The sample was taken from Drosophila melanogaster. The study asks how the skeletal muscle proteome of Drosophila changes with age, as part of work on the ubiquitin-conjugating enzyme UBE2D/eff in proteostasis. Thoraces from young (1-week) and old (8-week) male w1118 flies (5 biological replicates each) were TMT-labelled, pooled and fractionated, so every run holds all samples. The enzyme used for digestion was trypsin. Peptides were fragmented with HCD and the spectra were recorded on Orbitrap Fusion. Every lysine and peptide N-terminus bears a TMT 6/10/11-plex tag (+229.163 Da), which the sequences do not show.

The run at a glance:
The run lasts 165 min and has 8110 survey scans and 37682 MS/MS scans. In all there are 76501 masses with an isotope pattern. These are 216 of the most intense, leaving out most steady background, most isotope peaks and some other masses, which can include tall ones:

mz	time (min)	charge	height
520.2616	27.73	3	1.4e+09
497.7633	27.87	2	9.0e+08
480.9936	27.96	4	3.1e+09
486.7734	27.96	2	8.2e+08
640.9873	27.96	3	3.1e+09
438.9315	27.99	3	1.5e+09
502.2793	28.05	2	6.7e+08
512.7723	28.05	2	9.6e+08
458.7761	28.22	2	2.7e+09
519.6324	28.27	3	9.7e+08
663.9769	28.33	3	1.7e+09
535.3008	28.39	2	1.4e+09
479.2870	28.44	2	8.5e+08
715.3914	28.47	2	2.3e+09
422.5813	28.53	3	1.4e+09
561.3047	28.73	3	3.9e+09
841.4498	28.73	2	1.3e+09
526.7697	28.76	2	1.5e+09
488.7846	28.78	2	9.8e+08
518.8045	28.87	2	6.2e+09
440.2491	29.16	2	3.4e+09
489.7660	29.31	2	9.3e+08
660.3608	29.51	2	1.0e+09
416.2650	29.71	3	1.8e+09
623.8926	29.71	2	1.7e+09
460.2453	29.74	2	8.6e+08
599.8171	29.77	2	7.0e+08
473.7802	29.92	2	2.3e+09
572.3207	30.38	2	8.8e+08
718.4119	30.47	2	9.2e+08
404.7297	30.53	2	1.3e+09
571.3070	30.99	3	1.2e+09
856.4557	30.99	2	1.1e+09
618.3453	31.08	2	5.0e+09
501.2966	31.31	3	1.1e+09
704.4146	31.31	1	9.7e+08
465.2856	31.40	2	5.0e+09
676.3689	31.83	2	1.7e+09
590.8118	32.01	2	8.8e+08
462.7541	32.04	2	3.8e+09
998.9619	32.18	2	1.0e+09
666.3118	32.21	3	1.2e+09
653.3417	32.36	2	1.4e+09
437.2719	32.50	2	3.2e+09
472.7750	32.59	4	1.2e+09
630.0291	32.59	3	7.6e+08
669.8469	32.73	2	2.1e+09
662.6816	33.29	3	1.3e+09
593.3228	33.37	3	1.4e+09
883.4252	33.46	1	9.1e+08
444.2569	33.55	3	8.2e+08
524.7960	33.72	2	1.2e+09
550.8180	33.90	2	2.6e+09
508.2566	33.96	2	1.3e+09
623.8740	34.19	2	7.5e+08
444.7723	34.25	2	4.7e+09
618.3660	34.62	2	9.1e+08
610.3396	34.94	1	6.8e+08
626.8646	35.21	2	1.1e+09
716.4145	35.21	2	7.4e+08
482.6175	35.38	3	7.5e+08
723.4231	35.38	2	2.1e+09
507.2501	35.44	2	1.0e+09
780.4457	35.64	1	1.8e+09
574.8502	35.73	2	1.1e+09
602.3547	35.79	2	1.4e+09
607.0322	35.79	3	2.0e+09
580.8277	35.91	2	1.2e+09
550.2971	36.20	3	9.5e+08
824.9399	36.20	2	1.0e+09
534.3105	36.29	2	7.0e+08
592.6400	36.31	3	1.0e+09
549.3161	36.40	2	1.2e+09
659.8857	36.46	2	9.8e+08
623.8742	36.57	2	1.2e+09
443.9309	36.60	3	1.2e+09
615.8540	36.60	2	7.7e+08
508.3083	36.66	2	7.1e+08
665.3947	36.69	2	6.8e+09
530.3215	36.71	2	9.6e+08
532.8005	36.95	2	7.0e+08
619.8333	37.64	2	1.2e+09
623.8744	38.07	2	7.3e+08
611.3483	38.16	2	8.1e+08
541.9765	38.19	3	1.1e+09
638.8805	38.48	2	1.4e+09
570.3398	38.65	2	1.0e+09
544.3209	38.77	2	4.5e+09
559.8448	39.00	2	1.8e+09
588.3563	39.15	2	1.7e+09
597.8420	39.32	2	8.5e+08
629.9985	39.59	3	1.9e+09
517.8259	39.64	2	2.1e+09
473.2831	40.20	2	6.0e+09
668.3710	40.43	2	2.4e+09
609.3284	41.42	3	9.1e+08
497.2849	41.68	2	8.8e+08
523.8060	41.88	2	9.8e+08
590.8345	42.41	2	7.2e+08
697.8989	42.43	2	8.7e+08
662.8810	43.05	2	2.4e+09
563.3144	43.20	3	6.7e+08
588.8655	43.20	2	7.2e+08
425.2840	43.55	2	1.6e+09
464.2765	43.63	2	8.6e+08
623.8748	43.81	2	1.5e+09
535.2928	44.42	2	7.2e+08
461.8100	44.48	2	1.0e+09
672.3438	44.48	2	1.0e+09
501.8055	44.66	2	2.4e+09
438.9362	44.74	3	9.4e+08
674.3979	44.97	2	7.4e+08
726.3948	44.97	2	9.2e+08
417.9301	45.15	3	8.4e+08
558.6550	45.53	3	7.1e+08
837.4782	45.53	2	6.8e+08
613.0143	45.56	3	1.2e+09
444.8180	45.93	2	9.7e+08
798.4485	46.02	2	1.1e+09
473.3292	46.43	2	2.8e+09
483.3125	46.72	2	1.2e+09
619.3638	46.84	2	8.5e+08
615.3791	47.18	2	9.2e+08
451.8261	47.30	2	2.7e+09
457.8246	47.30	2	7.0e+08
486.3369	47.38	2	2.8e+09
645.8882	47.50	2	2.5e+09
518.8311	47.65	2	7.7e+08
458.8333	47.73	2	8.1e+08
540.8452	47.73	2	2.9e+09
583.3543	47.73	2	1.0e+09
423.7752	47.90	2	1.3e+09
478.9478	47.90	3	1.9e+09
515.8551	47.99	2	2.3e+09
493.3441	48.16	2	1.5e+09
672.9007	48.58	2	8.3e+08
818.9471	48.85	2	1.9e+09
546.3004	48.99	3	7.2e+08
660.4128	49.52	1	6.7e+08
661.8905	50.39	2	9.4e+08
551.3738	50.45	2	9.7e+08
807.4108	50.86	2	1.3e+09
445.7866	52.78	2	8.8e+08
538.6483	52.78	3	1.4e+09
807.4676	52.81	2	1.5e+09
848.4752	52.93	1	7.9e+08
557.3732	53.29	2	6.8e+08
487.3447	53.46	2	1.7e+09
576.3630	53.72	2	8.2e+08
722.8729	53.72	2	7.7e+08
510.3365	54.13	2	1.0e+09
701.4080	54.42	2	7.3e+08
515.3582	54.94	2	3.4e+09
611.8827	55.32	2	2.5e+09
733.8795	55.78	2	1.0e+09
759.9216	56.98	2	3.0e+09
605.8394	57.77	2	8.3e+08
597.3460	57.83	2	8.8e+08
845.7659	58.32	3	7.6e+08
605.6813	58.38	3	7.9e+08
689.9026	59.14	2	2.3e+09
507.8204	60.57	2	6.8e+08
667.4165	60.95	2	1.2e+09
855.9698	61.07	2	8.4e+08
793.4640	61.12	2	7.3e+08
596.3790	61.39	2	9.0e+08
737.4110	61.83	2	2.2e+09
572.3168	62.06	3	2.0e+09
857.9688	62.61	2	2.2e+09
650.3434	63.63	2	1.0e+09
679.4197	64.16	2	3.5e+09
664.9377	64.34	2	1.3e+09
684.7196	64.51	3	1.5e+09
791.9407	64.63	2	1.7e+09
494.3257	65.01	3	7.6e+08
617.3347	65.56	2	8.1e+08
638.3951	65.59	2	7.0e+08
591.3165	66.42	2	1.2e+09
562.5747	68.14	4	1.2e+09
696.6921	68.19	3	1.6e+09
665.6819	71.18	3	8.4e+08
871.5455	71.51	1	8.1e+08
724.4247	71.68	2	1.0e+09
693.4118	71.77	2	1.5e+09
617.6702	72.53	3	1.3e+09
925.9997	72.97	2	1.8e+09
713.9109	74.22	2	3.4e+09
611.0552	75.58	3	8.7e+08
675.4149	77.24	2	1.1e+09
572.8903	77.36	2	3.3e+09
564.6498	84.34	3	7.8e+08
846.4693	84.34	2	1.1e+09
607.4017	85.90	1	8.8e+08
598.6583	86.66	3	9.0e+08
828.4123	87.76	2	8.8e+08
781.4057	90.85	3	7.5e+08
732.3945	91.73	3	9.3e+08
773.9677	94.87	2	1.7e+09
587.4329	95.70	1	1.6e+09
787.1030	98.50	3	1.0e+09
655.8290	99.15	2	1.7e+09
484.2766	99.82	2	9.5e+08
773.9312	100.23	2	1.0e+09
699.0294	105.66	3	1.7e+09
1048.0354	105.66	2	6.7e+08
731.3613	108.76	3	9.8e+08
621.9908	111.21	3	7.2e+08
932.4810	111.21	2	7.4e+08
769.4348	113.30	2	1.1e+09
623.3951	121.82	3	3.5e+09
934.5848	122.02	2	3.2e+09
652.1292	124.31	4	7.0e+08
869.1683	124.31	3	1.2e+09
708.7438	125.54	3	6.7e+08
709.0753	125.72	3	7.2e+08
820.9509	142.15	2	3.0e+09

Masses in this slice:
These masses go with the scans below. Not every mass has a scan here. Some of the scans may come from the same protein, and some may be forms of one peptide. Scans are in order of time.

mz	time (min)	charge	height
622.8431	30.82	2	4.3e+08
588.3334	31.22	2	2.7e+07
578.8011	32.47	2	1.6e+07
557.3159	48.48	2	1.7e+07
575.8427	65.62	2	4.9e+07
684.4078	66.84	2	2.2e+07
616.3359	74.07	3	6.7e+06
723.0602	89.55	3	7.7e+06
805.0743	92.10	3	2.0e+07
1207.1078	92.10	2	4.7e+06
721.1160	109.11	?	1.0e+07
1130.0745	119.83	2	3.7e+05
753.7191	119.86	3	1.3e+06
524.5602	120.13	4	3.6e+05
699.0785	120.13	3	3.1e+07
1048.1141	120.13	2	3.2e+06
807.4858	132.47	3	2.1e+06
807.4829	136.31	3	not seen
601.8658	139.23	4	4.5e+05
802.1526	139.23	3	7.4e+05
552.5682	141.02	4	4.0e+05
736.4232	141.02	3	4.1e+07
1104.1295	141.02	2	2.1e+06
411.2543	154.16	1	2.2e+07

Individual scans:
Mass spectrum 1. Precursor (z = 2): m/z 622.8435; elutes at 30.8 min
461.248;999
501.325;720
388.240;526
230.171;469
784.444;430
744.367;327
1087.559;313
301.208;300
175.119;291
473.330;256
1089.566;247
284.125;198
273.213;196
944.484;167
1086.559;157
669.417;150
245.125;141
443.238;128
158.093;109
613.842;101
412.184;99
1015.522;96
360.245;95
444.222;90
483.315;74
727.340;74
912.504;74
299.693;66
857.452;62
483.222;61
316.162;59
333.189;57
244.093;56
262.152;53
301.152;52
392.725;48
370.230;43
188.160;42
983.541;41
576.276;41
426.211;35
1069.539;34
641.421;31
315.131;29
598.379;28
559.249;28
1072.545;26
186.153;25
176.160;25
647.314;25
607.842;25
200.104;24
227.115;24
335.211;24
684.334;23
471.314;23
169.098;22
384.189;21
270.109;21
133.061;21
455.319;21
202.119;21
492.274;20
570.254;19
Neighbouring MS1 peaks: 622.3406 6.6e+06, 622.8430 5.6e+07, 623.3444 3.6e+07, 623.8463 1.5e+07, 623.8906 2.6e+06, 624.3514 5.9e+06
Identified fragments:
ion	m/z
y1	175.119
y2	262.152
y3	333.189
y4	461.248
y5	576.276
y6	647.314
y7	744.367
y8	857.452
y9	944.484
b1	301.208
b2	388.240
b3	501.325
b4	598.379
b5	669.417
b6	784.444
b7	912.504
b8	983.541
y1-NH3	158.093
y2-NH3	245.125
y3-NH3	316.162
y4-H2O	443.238
y4-NH3	444.222
y5-NH3	559.249
y7-NH3	727.340
b2-H2O	370.230
b3-H2O	483.315
a1	273.213
a2	360.245
a3	473.330
a5	641.421
precursor-H2O^2+	613.842
PA internal	169.098
QA internal	200.104
DQ internal	244.093
PAD internal	284.125
ADQ internal	315.131
PADQ internal	412.184
PADQA internal	483.222
PADQAS internal	570.254
intact tag	230.171
Sequence: ASLPADQASR
Conf.: very high
From: RH17287p (Dmel\CG9360, Q9VYU9)

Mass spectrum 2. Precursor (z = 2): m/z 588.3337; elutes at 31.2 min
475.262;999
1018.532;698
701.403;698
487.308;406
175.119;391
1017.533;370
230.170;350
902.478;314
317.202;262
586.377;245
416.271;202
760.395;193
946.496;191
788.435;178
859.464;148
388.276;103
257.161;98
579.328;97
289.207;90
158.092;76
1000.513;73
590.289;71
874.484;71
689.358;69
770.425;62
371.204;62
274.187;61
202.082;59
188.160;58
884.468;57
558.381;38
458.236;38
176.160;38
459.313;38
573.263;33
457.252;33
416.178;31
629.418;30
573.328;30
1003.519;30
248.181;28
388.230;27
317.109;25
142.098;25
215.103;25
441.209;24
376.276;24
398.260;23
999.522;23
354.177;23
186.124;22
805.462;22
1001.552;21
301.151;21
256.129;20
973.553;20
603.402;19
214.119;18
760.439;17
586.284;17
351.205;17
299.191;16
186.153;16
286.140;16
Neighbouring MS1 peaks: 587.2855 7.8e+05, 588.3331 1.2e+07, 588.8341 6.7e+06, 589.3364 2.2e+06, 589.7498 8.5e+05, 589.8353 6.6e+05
Identified fragments:
ion	m/z
y1	175.119
y2	274.187
y3	388.230
y4	475.262
y5	590.289
y6	689.358
y7	760.395
y8	859.464
b1	317.202
b2	416.271
b3	487.308
b4	586.377
b5	701.403
b6	788.435
b7	902.478
b8	1001.552
y1-NH3	158.092
y2-NH3	257.161
y3-NH3	371.204
y4-H2O	457.252
y4-NH3	458.236
y5-NH3	573.263
b2-H2O	398.260
b6-H2O	770.425
b7-H2O	884.468
a1	289.207
a2	388.276
a3	459.313
a4	558.381
a6	760.439
a7	874.484
a8	973.553
precursor-H2O^2+	579.328
NV-CO internal	186.124
SN internal	202.082
NV internal	214.119
VD internal	215.103
AVD internal	286.140
SNV internal	301.151
DSN internal	317.109
VDSN internal	416.178
intact tag	230.170
Sequence: SVAVDSNVR
Conf.: very high
From: Lipase 4, isoform C (Lip4, M9PCU5)

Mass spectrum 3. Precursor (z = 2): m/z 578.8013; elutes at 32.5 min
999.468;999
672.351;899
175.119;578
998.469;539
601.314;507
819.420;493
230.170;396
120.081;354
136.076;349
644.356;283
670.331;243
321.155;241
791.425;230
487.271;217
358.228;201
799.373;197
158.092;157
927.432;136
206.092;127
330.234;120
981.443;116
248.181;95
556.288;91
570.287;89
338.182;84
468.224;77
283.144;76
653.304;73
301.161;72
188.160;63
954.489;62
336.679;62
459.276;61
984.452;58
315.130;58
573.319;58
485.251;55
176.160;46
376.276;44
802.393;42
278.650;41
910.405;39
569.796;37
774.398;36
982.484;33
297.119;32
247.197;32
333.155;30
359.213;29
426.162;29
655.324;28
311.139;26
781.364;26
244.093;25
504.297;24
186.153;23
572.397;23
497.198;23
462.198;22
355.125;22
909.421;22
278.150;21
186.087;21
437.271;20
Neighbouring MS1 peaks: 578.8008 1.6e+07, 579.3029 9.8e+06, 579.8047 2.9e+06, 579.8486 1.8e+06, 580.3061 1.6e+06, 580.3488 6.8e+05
Identified fragments:
ion	m/z
y1	175.119
y2	338.182
y3	485.251
y4	556.288
y4^2+	278.650
y5	670.331
y6	799.373
b1	358.228
b2	487.271
b3	601.314
b4	672.351
b5	819.420
b6	982.484
y1-NH3	158.092
y2-NH3	321.155
y3-NH3	468.224
y5-NH3	653.304
y6-H2O	781.364
b4-NH3	655.324
b5-NH3	802.393
a1	330.234
a2	459.276
a3	573.319
a4	644.356
a5	791.425
a6	954.489
precursor-H2O^2+	569.796
precursor-NH3^2+	570.287
NA internal	186.087
EN internal	244.093
FY-CO internal	283.144
ENA-H2O internal	297.119
FY internal	311.139
ENA internal	315.130
NAF internal	333.155
ENAF internal	462.198
immonium F	120.081
immonium Y	136.076
intact tag	230.170
Sequence: QENAFYR
Conf.: very high
From: Replication protein A 70 kDa DNA-binding subunit (RPA1, Q24492)

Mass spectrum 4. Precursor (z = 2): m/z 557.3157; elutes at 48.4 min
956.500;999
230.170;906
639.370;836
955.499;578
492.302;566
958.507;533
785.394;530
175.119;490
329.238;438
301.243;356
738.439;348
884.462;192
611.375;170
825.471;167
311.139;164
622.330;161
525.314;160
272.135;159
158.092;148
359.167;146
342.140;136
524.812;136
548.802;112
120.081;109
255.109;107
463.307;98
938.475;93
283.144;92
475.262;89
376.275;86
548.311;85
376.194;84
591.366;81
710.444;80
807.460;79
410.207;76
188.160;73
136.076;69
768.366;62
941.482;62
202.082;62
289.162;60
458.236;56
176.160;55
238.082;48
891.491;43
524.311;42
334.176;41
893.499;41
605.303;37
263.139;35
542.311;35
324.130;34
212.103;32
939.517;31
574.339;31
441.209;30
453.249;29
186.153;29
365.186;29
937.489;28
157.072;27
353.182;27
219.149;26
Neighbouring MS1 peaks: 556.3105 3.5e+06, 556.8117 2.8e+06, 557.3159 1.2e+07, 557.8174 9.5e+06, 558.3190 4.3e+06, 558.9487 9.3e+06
Identified fragments:
ion	m/z
y1	175.119
y2	289.162
y3	376.194
y4	475.262
y5	622.330
y6	785.394
b1	329.238
b2	492.302
b3	639.370
b4	738.439
b5	825.471
b6	939.517
y1-NH3	158.092
y2-NH3	272.135
y3-NH3	359.167
y4-NH3	458.236
y5-NH3	605.303
y6-NH3	768.366
b5-H2O	807.460
a1	301.243
a3	611.375
a4	710.444
precursor-H2O^2+	548.311
precursor-NH3^2+	548.802
SN internal	202.082
YF-CO internal	283.144
YF internal	311.139
FVS internal	334.176
YFV internal	410.207
immonium F	120.081
immonium Y	136.076
intact tag	230.170
Sequence: VYFVSNR
Conf.: very high
From: Dynein axonemal assembly factor 1 homolog (sds22, Q9U3W5)

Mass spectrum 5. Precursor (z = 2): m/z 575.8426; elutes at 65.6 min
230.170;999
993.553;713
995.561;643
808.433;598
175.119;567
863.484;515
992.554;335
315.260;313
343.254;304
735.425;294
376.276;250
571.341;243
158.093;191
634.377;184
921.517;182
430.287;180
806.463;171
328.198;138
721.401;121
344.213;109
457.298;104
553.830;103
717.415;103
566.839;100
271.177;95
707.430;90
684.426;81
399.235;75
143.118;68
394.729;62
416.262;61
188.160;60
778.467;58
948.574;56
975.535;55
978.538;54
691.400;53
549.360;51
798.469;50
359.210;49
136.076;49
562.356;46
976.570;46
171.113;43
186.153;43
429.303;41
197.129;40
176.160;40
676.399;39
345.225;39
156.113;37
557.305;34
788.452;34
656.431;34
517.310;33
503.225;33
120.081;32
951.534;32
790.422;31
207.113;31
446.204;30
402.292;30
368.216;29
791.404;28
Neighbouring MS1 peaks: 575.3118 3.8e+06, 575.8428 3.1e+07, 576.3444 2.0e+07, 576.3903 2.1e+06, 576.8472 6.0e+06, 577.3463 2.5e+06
Identified fragments:
ion	m/z
y1	175.119
y3	345.225
y4	416.262
y5	517.310
y7	721.401
y8	808.433
b1	343.254
b2	430.287
b4	634.377
b5	735.425
b6	806.463
b7	863.484
b8	976.570
y1-NH3	158.093
y2-NH3	271.177
y3-NH3	328.198
y4-NH3	399.235
y6-NH3	557.305
y8-H2O	790.422
y8-NH3	791.404
b5-H2O	717.415
b6-H2O	788.452
a1	315.260
a2	402.292
a3	549.360
a5	707.430
a6	778.467
a8	948.574
precursor-H2O^2+	566.839
GL-CO internal	143.118
GL internal	171.113
immonium F	120.081
intact tag	230.170
Sequence: ISFGTAGLR
Conf.: very high
From: AT28824p (Pgm2a, Q86NU8)

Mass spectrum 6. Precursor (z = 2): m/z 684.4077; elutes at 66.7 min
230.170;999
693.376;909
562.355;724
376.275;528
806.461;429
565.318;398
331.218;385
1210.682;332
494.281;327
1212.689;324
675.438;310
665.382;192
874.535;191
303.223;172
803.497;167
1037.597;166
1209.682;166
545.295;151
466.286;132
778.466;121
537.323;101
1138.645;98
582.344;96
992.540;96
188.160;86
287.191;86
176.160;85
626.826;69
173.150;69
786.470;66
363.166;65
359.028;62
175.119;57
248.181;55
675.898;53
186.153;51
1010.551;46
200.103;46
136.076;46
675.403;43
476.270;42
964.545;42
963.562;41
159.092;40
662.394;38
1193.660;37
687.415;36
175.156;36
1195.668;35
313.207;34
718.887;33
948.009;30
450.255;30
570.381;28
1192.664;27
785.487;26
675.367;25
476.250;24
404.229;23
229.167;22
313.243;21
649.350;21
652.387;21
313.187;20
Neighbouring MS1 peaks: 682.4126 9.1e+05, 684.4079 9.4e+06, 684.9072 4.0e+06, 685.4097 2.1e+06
Identified fragments:
ion	m/z
y1	376.275
y2	562.355
y3	675.438
y4	803.497
y5	874.535
y6	1037.597
b1	331.218
b2	494.281
b3	565.318
b4	693.376
b5	806.461
b6	992.540
y4-H2O	785.487
y4-NH3	786.470
b2-H2O	476.270
b4-H2O	675.367
a1	303.223
a2	466.286
a3	537.323
a4	665.382
a5	778.466
a6	964.545
precursor-H2O^2+	675.403
precursor-NH3^2+	675.898
AQ internal	200.103
AQI internal	313.187
YAQ internal	363.166
YAQI internal	476.250
immonium Y	136.076
immonium W	159.092
intact tag	230.170
Sequence: TYAQIWK
Conf.: very high
From: RE14195p (Dmel\CG6225, Q9VG44)

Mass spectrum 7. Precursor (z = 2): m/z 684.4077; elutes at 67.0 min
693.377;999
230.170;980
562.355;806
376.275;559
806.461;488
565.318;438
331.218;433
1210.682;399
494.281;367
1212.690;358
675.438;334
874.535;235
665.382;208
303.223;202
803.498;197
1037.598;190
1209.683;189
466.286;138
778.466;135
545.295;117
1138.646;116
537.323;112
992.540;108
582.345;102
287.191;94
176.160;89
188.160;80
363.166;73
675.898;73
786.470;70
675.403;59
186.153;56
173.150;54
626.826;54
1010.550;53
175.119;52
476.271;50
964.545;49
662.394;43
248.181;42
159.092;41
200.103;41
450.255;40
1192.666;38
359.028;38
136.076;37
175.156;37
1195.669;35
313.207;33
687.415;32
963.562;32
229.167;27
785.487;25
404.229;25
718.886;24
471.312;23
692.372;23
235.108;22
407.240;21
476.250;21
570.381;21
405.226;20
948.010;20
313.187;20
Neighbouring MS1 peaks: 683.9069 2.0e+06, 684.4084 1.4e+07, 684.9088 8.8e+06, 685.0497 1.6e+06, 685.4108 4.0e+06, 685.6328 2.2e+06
Same precursor as scan 6 and at about the same time. The peaks in common include that scan's b5, b6, y1, y2, y3, y4, y5 and y6.
Identified fragments:
ion	m/z
y1	376.275
y2	562.355
y3	675.438
y4	803.498
y5	874.535
y6	1037.598
b1	331.218
b2	494.281
b3	565.318
b4	693.377
b5	806.461
b6	992.540
y4-H2O	785.487
y4-NH3	786.470
b2-H2O	476.271
a1	303.223
a2	466.286
a3	537.323
a4	665.382
a5	778.466
a6	964.545
precursor-H2O^2+	675.403
precursor-NH3^2+	675.898
AQ internal	200.103
YA internal	235.108
AQI internal	313.187
YAQ internal	363.166
YAQI internal	476.250
immonium Y	136.076
immonium W	159.092
intact tag	230.170
Sequence: TYAQIWK
Conf.: very high
From: RE14195p (Dmel\CG6225, Q9VG44)

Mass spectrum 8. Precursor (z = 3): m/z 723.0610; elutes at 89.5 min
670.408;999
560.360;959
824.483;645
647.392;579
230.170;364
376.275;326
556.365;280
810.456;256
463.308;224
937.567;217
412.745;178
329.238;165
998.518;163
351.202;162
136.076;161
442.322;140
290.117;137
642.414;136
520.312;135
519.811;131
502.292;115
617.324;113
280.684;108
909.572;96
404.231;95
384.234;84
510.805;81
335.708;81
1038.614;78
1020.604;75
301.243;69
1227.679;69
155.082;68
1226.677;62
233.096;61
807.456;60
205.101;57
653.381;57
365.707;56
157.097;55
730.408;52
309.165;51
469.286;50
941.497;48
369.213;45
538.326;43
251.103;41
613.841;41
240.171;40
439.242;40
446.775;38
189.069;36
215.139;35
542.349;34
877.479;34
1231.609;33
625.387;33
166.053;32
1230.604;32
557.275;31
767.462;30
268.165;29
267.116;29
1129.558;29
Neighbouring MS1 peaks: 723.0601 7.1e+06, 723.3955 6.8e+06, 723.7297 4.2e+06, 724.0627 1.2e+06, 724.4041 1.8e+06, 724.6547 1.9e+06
Identified fragments:
ion	m/z
y1	376.275
y2	463.308
y3	560.360
y3^2+	280.684
y4	647.392
y5	810.456
y6	941.497
y7	998.518
y8	1129.558
y9	1230.604
b1	329.238
b2	442.322
b3	556.365
b4	670.408
b5	767.462
b6	824.483
b7	937.567
b8	1038.614
b10	1226.677
y3-H2O	542.349
b4-NH3	653.381
b6-NH3	807.456
b8-H2O	1020.604
a1	301.243
a4	642.414
a7	909.572
PG internal	155.082
MG internal	189.069
TM-CO internal	205.101
IT internal	215.139
TM internal	233.096
YS internal	251.103
PGI internal	268.165
TMG internal	290.117
PGIT internal	369.213
PGITMG internal	557.275
immonium Y	136.076
intact tag	230.170
b10 isotope	1227.679
y9 isotope	1231.609
Sequence: VINNPGITMGMYSPSK
Conf.: very high
From: RH17287p (Dmel\CG9360, Q9VYU9)

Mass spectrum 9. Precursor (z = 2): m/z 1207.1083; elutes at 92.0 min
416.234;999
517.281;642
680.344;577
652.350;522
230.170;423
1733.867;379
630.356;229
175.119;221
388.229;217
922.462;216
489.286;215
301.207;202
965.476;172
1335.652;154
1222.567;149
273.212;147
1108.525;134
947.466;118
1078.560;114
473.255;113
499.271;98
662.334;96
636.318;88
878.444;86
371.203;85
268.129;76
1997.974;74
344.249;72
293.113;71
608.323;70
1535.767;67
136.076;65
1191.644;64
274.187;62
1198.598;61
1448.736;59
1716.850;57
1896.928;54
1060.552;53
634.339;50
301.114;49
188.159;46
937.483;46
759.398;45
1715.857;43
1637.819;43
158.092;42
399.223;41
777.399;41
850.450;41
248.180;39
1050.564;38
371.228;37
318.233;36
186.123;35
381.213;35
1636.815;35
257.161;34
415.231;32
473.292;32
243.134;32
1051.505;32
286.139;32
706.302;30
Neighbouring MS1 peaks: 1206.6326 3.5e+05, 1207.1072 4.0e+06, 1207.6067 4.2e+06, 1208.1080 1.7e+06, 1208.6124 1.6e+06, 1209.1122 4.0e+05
Identified fragments:
ion	m/z
y1	175.119
y2	274.187
y3	388.229
y5	630.356
y6	759.398
y7	922.462
y8	1051.505
y9	1108.525
y10	1222.567
y11	1335.652
y12	1448.736
y13	1535.767
y14	1636.815
y15	1733.867
y17	1997.974
b1	301.207
b2	416.234
b3	517.281
b4	680.344
b5	777.399
b6	878.444
b7	965.476
b8	1078.560
b9	1191.644
b15	1896.928
y1-NH3	158.092
y2-NH3	257.161
y3-NH3	371.203
y15-H2O	1715.857
y15-NH3	1716.850
b3-H2O	499.271
b4-H2O	662.334
b7-H2O	947.466
b8-H2O	1060.552
a1	273.212
a3	489.286
a4	652.350
a6	850.450
a7	937.483
a8	1050.564
precursor-NH3^2+	1198.598
EI internal	243.134
PTS-H2O internal	268.129
PTS internal	286.139
EY internal	293.113
NGE internal	301.114
PTSI internal	399.223
immonium Y	136.076
intact tag	230.170
y14 isotope	1637.819
Sequence: ADTYPTSILNGEYEIENVR
Conf.: very high
From: AT28824p (Pgm2a, Q86NU8)

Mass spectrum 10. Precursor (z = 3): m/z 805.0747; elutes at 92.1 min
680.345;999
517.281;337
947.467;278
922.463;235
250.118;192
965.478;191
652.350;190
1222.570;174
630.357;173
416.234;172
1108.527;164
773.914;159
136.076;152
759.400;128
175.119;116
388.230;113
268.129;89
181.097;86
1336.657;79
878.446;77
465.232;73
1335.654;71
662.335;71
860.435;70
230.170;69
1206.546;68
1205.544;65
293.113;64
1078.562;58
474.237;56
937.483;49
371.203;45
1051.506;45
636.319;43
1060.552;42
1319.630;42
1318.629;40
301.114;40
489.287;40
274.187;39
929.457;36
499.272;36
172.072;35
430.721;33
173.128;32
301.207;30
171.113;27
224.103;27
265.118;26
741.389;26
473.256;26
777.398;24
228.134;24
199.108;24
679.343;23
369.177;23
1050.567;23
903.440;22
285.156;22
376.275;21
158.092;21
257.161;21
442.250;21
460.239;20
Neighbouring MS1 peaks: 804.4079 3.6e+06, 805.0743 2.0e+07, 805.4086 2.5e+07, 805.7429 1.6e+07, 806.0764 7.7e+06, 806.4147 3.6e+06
The same neutral mass as scan 9, at another charge and at about the same time. Recurring here: that scan's y3, y5, y6, y7, y8, y9, y10 and y11.
Identified fragments:
ion	m/z
y1	175.119
y2	274.187
y3	388.230
y5	630.357
y6	759.400
y7	922.463
y8	1051.506
y9	1108.527
y10	1222.570
y11	1335.654
b1	301.207
b2	416.234
b3	517.281
b4	680.345
b5	777.398
b6	878.446
b7	965.478
b8	1078.562
y1-NH3	158.092
y2-NH3	257.161
y3-NH3	371.203
y6-H2O	741.389
y10-NH3	1205.544
y11-NH3	1318.629
b3-H2O	499.272
b4-H2O	662.335
b6-H2O	860.435
b7-H2O	947.467
b8-H2O	1060.552
a3	489.287
a4	652.350
a7	937.483
a8	1050.567
PT-CO internal	171.113
NG internal	172.072
PT-H2O internal	181.097
PT internal	199.108
LN internal	228.134
TY internal	265.118
LNG internal	285.156
EY internal	293.113
NGE internal	301.114
immonium Y	136.076
intact tag	230.170
y10-NH3 isotope	1206.546
y11-NH3 isotope	1319.630
y11 isotope	1336.657
Sequence: ADTYPTSILNGEYEIENVR
Conf.: very high
From: AT28824p (Pgm2a, Q86NU8)

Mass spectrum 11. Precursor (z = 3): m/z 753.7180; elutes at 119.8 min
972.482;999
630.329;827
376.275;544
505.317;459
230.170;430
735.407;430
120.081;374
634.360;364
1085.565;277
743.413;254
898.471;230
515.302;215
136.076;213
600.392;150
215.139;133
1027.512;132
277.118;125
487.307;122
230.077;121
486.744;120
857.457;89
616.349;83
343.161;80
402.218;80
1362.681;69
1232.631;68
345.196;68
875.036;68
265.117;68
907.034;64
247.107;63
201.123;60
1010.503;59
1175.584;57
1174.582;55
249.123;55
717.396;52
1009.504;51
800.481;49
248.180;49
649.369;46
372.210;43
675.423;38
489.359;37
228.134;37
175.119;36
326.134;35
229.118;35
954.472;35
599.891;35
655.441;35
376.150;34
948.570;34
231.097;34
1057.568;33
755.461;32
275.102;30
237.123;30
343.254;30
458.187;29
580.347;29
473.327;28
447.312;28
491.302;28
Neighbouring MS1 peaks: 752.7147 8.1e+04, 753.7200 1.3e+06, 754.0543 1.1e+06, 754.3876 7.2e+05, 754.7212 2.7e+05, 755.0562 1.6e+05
Identified fragments:
ion	m/z
y1	376.275
y2	505.317
y3	634.360
y4	735.407
y5	898.471
y6	1027.512
y7	1174.582
b1	345.196
b2	402.218
b3	515.302
b4	630.329
b5	743.413
b6	857.457
b7	972.482
b8	1085.565
b9	1232.631
y3-H2O	616.349
y4-H2O	717.396
y6-H2O	1009.504
b7-H2O	954.472
a3	487.307
a8	1057.568
ID-CO internal	201.123
IN internal	228.134
ID internal	229.118
ND internal	230.077
TE internal	231.097
YT-CO internal	237.123
YT-H2O internal	247.107
FE-CO internal	249.123
YT internal	265.117
FE internal	277.118
DIN internal	343.161
DIND internal	458.187
immonium F	120.081
immonium Y	136.076
intact tag	230.170
y6-H2O isotope	1010.503
y7 isotope	1175.584
Sequence: DGIDINDLFEYTEEK
Conf.: very high
From: Glutamate dehydrogenase (bb8, Q9VCN3)

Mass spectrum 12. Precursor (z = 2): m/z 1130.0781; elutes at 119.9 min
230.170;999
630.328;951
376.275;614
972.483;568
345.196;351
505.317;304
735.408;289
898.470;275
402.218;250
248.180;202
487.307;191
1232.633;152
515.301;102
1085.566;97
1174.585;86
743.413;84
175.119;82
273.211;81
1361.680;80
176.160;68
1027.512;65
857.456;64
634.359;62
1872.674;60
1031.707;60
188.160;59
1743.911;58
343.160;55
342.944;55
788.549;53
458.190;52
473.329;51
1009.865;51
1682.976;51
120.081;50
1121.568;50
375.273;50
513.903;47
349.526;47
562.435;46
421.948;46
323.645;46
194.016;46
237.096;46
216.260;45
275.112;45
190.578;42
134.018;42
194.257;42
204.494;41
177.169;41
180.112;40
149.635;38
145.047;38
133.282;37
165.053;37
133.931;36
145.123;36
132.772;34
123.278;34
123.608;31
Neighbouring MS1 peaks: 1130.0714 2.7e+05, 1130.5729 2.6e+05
The same neutral mass as scan 11, at another charge and at about the same time. Shared peaks include that scan's b9, y1, y2, y3, y4, y5, y6 and y7.
Identified fragments:
ion	m/z
y1	376.275
y2	505.317
y3	634.359
y4	735.408
y5	898.470
y6	1027.512
y7	1174.585
b1	345.196
b2	402.218
b3	515.301
b4	630.328
b5	743.413
b6	857.456
b7	972.483
b8	1085.566
b9	1232.633
b10	1361.680
a3	487.307
precursor-NH3^2+	1121.568
DIN internal	343.160
DIND internal	458.190
immonium F	120.081
intact tag	230.170
Sequence: DGIDINDLFEYTEEK
Conf.: very high
From: Glutamate dehydrogenase (bb8, Q9VCN3)

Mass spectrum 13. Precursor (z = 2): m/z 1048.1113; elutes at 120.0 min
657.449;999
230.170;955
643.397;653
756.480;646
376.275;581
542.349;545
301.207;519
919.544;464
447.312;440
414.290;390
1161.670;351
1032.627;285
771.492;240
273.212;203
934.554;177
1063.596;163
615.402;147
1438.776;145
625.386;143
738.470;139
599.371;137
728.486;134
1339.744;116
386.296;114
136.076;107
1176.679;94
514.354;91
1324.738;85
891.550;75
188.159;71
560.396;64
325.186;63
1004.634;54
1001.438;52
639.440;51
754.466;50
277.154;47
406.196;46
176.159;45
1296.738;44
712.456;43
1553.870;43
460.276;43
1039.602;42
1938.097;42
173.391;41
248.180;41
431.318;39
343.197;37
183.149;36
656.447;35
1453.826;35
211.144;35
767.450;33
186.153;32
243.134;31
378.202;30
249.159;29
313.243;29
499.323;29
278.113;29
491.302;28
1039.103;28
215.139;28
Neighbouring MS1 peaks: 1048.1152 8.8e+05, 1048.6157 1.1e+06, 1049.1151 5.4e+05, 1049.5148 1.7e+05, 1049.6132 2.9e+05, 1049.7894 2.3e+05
Identified fragments:
ion	m/z
y1	376.275
y2	447.312
y3	560.396
y4	657.449
y5	771.492
y6	934.554
y7	1063.596
y8	1176.679
y9	1339.744
y11	1553.870
b1	301.207
b2	414.290
b3	542.349
b4	643.397
b5	756.480
b6	919.544
b7	1032.627
b8	1161.670
b9	1324.738
b10	1438.776
y4-H2O	639.440
y5-NH3	754.466
b4-H2O	625.386
b5-H2O	738.470
a1	273.212
a2	386.296
a3	514.354
a4	615.402
a5	728.486
a6	891.550
a7	1004.634
a9	1296.738
precursor-H2O^2+	1039.103
precursor-NH3^2+	1039.602
PL-CO internal	183.149
PL internal	211.144
TI internal	215.139
LE internal	243.134
IY-CO internal	249.159
IY internal	277.154
YN internal	278.113
NPL internal	325.186
LQT internal	343.197
TIY internal	378.202
YLE internal	406.196
immonium Y	136.076
intact tag	230.170
Sequence: ALQTIYLEYNPLAK
Conf.: very high
From: Dynein axonemal assembly factor 1 homolog (sds22, Q9U3W5)

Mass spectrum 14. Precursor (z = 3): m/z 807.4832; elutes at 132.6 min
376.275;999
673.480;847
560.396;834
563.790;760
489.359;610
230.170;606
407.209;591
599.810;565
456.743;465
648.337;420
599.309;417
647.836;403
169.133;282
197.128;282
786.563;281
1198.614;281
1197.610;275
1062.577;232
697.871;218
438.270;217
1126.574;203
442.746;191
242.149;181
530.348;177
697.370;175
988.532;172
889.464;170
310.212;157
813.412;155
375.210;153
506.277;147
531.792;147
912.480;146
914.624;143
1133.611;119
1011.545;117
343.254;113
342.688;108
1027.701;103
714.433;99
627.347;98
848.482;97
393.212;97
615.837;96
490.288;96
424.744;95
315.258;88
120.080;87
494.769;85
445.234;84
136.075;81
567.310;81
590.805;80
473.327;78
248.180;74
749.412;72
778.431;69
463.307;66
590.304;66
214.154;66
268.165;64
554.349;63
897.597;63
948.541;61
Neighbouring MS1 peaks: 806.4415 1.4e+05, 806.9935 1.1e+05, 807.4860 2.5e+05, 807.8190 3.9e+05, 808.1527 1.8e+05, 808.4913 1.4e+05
Identified fragments:
ion	m/z
y1	376.275
y2	489.359
y3	560.396
y4	673.480
y5	786.563
y6	914.624
y7	1027.701
b1	343.254
b2	490.288
b3	627.347
b4^2+	342.688
b5	813.412
b5^2+	407.209
b6	912.480
b6^2+	456.743
b7	1011.545
b7^2+	506.277
b8	1126.574
b8^2+	563.790
b9	1197.610
b9^2+	599.309
b10^2+	647.836
b11^2+	697.370
y6-NH3	897.597
b5-CH4SO	749.412
b6-CH4SO	848.482
b8-CH4SO	1062.577
b9-CH4SO	1133.611
b9-H2O^2+	590.304
a1	315.258
PV-CO internal	169.133
PV internal	197.128
LQ-CO internal	214.154
LQ internal	242.149
APV internal	268.165
PVL internal	310.212
PVLQ internal	438.270
intact tag	230.170
b9-H2O^2+ isotope	590.805
b9^2+ isotope	599.810
b10^2+ isotope	648.337
b11^2+ isotope	697.871
b9 isotope	1198.614
Sequence: IM[Oxidation]HGEVVDAPVLQILAIK
Conf.: very high
From: Replication protein A 70 kDa DNA-binding subunit (RPA1, Q24492)

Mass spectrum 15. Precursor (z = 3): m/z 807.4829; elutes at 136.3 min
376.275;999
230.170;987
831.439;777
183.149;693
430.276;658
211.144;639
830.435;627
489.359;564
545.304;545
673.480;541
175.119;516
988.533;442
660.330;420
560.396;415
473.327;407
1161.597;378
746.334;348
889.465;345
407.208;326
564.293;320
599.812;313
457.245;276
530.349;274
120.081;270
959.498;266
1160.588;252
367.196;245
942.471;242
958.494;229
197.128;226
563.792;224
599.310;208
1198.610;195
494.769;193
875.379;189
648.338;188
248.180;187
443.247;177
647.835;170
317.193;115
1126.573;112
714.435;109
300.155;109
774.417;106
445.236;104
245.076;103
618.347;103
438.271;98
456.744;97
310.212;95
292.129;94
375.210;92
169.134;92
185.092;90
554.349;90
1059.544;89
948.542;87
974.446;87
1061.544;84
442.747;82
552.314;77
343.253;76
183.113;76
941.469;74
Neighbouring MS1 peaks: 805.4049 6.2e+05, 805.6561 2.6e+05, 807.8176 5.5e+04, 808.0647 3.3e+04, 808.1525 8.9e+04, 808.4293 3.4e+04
The same precursor as scan 14, but 4 min later. The peaks in common include that scan's b8, b8^2+, b9^2+, b10^2+, y1, y2, y3 and y4.
Identified fragments:
ion	m/z
y1	376.275
y2	489.359
y3	560.396
y4	673.480
b1	343.253
b5^2+	407.208
b6^2+	456.744
b8	1126.573
b8^2+	563.792
b9^2+	599.310
b10^2+	647.835
PVL internal	310.212
PVLQ internal	438.271
intact tag	230.170
b10^2+ isotope	648.338
Sequence: IM[Oxidation]HGEVVDAPVLQILAIK
Conf.: very high
From: Replication protein A 70 kDa DNA-binding subunit (RPA1, Q24492)

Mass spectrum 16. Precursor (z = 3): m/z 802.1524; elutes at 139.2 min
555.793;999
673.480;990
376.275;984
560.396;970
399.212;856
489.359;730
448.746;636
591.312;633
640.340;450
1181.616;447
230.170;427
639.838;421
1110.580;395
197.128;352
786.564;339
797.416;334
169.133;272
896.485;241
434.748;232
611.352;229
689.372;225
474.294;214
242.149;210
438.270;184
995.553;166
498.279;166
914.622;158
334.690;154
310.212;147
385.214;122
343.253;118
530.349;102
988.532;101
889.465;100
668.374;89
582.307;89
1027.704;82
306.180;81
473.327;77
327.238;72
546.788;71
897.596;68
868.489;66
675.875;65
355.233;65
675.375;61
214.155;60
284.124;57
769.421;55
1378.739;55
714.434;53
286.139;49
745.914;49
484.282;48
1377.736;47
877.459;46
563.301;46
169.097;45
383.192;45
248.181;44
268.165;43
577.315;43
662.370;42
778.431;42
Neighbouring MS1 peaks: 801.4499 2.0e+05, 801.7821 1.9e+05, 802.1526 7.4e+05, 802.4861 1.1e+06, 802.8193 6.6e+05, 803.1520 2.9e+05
Relative to scan 15, the neutral mass is about 15.99 Da lighter. Recurring here: scan 15's b1, y1, y2, y3 and y4. Moved by the same mass, divided by the ion's charge: scan 15's b5^2+ to 399.212, b6^2+ to 448.746, b8 to 1110.580, b8^2+ to 555.793, b9^2+ to 591.312.
Identified fragments:
ion	m/z
y1	376.275
y2	489.359
y3	560.396
y4	673.480
y5	786.564
y6	914.622
y7	1027.704
b1	343.253
b2	474.294
b3	611.352
b3^2+	306.180
b4	668.374
b4^2+	334.690
b5	797.416
b5^2+	399.212
b6	896.485
b6^2+	448.746
b7	995.553
b7^2+	498.279
b8	1110.580
b8^2+	555.793
b9	1181.616
b9^2+	591.312
b10^2+	639.838
b11	1377.736
b11^2+	689.372
b12^2+	745.914
y6-NH3	897.596
b8-H2O^2+	546.788
b9-H2O^2+	582.307
a5	769.421
a6	868.489
AP internal	169.097
PV-CO internal	169.133
PV internal	197.128
LQ-CO internal	214.155
LQ internal	242.149
APV internal	268.165
DAP internal	284.124
GEV internal	286.139
PVL internal	310.212
LQI internal	355.233
VDAP internal	383.192
PVLQ internal	438.270
intact tag	230.170
b10^2+ isotope	640.340
b11 isotope	1378.739
Sequence: IMHGEVVDAPVLQILAIK
Conf.: very high
From: Replication protein A 70 kDa DNA-binding subunit (RPA1, Q24492)

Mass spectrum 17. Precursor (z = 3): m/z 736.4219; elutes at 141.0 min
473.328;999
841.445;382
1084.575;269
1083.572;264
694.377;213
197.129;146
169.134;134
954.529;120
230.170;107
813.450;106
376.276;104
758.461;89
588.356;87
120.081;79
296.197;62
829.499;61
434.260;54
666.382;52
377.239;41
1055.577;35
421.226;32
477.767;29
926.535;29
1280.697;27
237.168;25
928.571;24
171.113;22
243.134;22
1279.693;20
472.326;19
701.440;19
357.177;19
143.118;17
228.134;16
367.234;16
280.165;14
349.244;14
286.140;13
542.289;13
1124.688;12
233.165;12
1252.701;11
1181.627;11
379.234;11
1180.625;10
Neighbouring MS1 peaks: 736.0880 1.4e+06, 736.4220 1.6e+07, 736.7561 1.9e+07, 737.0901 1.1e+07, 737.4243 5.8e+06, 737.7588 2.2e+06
Identified fragments:
ion	m/z
y1	376.276
y2	473.328
y2^2+	237.168
y3	588.356
y4	701.440
y5	758.461
y6	829.499
y7	928.571
y9	1124.688
b1	377.239
b2	434.260
b4	694.377
b5	841.445
b6	954.529
b7	1083.572
b8	1180.625
b9	1279.693
a1	349.244
a4	666.382
a5	813.450
a6	926.535
a7	1055.577
VA-CO internal	143.118
PV-CO internal	169.134
VA internal	171.113
PV internal	197.129
VAG internal	228.134
IE internal	243.134
GLD internal	286.140
PVV internal	296.197
AGLD internal	357.177
PVVA internal	367.234
immonium F	120.081
intact tag	230.170
b7 isotope	1084.575
b8 isotope	1181.627
b9 isotope	1280.697
Sequence: FGPYFIEPVVAGLDPK
Conf.: very high
From: Proteasome subunit beta type-3 (Prosbeta3, Q9XYN7)

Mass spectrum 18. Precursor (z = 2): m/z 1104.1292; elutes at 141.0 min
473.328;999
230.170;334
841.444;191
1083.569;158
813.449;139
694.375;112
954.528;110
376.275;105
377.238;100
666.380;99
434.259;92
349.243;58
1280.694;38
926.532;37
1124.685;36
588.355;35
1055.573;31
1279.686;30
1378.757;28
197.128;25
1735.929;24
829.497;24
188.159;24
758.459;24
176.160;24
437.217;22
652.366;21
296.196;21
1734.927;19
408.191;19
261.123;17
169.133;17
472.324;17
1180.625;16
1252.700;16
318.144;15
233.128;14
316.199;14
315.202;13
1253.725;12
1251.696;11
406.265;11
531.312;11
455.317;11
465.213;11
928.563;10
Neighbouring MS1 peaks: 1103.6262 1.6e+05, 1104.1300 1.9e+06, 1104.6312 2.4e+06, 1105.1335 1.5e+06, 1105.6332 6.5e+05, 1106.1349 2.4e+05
Same neutral mass as scan 17, in a different charge state and at about the same time. The peaks in common include that scan's b9, y1, y2, y3, y5, y6, y7 and y9.
Identified fragments:
ion	m/z
y1	376.275
y2	473.328
y3	588.355
y5	758.459
y6	829.497
y7	928.563
y9	1124.685
y10	1253.725
b1	377.238
b2	434.259
b3	531.312
b4	694.375
b5	841.444
b6	954.528
b7	1083.569
b8	1180.625
b9	1279.686
b10	1378.757
b14	1734.927
y2-H2O	455.317
a1	349.243
a2	406.265
a4	666.380
a5	813.449
a6	926.532
a7	1055.573
a9	1251.696
PV-CO internal	169.133
PV internal	197.128
PY-CO internal	233.128
PY internal	261.123
PVV internal	296.196
GPY internal	318.144
PYF internal	408.191
GPYF internal	465.213
intact tag	230.170
a9 isotope	1252.700
b9 isotope	1280.694
b14 isotope	1735.929
Sequence: FGPYFIEPVVAGLDPK
Conf.: very high
From: Proteasome subunit beta type-3 (Prosbeta3, Q9XYN7)

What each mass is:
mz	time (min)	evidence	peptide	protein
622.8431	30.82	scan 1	ASLPADQASR	RH17287p (Q9VYU9)
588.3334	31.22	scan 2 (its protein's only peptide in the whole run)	SVAVDSNVR	Lip4 (rests on one peptide)
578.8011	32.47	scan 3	QENAFYR	RPA1
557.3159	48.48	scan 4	VYFVSNR	sds22
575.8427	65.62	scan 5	ISFGTAGLR	Pgm2a
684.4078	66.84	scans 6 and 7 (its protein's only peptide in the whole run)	TYAQIWK	RE14195p (Q9VG44) (rests on one peptide)
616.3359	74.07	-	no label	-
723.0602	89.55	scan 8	VINNPGITMGMYSPSK	RH17287p (Q9VYU9)
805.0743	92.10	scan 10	ADTYPTSILNGEYEIENVR	Pgm2a
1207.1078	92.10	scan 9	ADTYPTSILNGEYEIENVR	Pgm2a
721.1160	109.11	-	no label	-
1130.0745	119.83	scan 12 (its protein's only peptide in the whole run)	DGIDINDLFEYTEEK	bb8 (rests on one peptide)
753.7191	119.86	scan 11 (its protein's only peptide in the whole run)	DGIDINDLFEYTEEK	bb8 (rests on one peptide)
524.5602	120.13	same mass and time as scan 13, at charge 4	ALQTIYLEYNPLAK	sds22
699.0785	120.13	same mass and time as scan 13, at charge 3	ALQTIYLEYNPLAK	sds22
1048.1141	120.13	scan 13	ALQTIYLEYNPLAK	sds22
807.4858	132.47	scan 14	IM[Oxidation]HGEVVDAPVLQILAIK	RPA1
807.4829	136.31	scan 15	IM[Oxidation]HGEVVDAPVLQILAIK	RPA1
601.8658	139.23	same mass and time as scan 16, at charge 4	IMHGEVVDAPVLQILAIK	RPA1
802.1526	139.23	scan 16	IMHGEVVDAPVLQILAIK	RPA1
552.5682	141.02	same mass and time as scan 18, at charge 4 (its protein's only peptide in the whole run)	FGPYFIEPVVAGLDPK	Prosbeta3 (rests on one peptide)
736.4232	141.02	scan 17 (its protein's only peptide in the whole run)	FGPYFIEPVVAGLDPK	Prosbeta3 (rests on one peptide)
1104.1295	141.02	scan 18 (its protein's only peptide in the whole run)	FGPYFIEPVVAGLDPK	Prosbeta3 (rests on one peptide)
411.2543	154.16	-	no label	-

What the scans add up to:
- Scans 1 and 8: 2 peptides of RH17287p (Dmel\CG9360, Q9VYU9). These scans cover residues 48-57 and 153-168 of its 251 residues.
- Scans 3, 14, 15 and 16: 2 peptides of Replication protein A 70 kDa DNA-binding subunit (RPA1, Q24492). These scans cover residues 14-31 and 456-462 of its 603 residues.
- Scans 4 and 13: 2 peptides of Dynein axonemal assembly factor 1 homolog (sds22, Q9U3W5). These scans cover residues 132-138 and 285-298 of its 326 residues.
- Scans 5, 9 and 10: 2 peptides of AT28824p (Pgm2a, Q86NU8). These scans cover residues 82-90 and 531-549 of its 642 residues.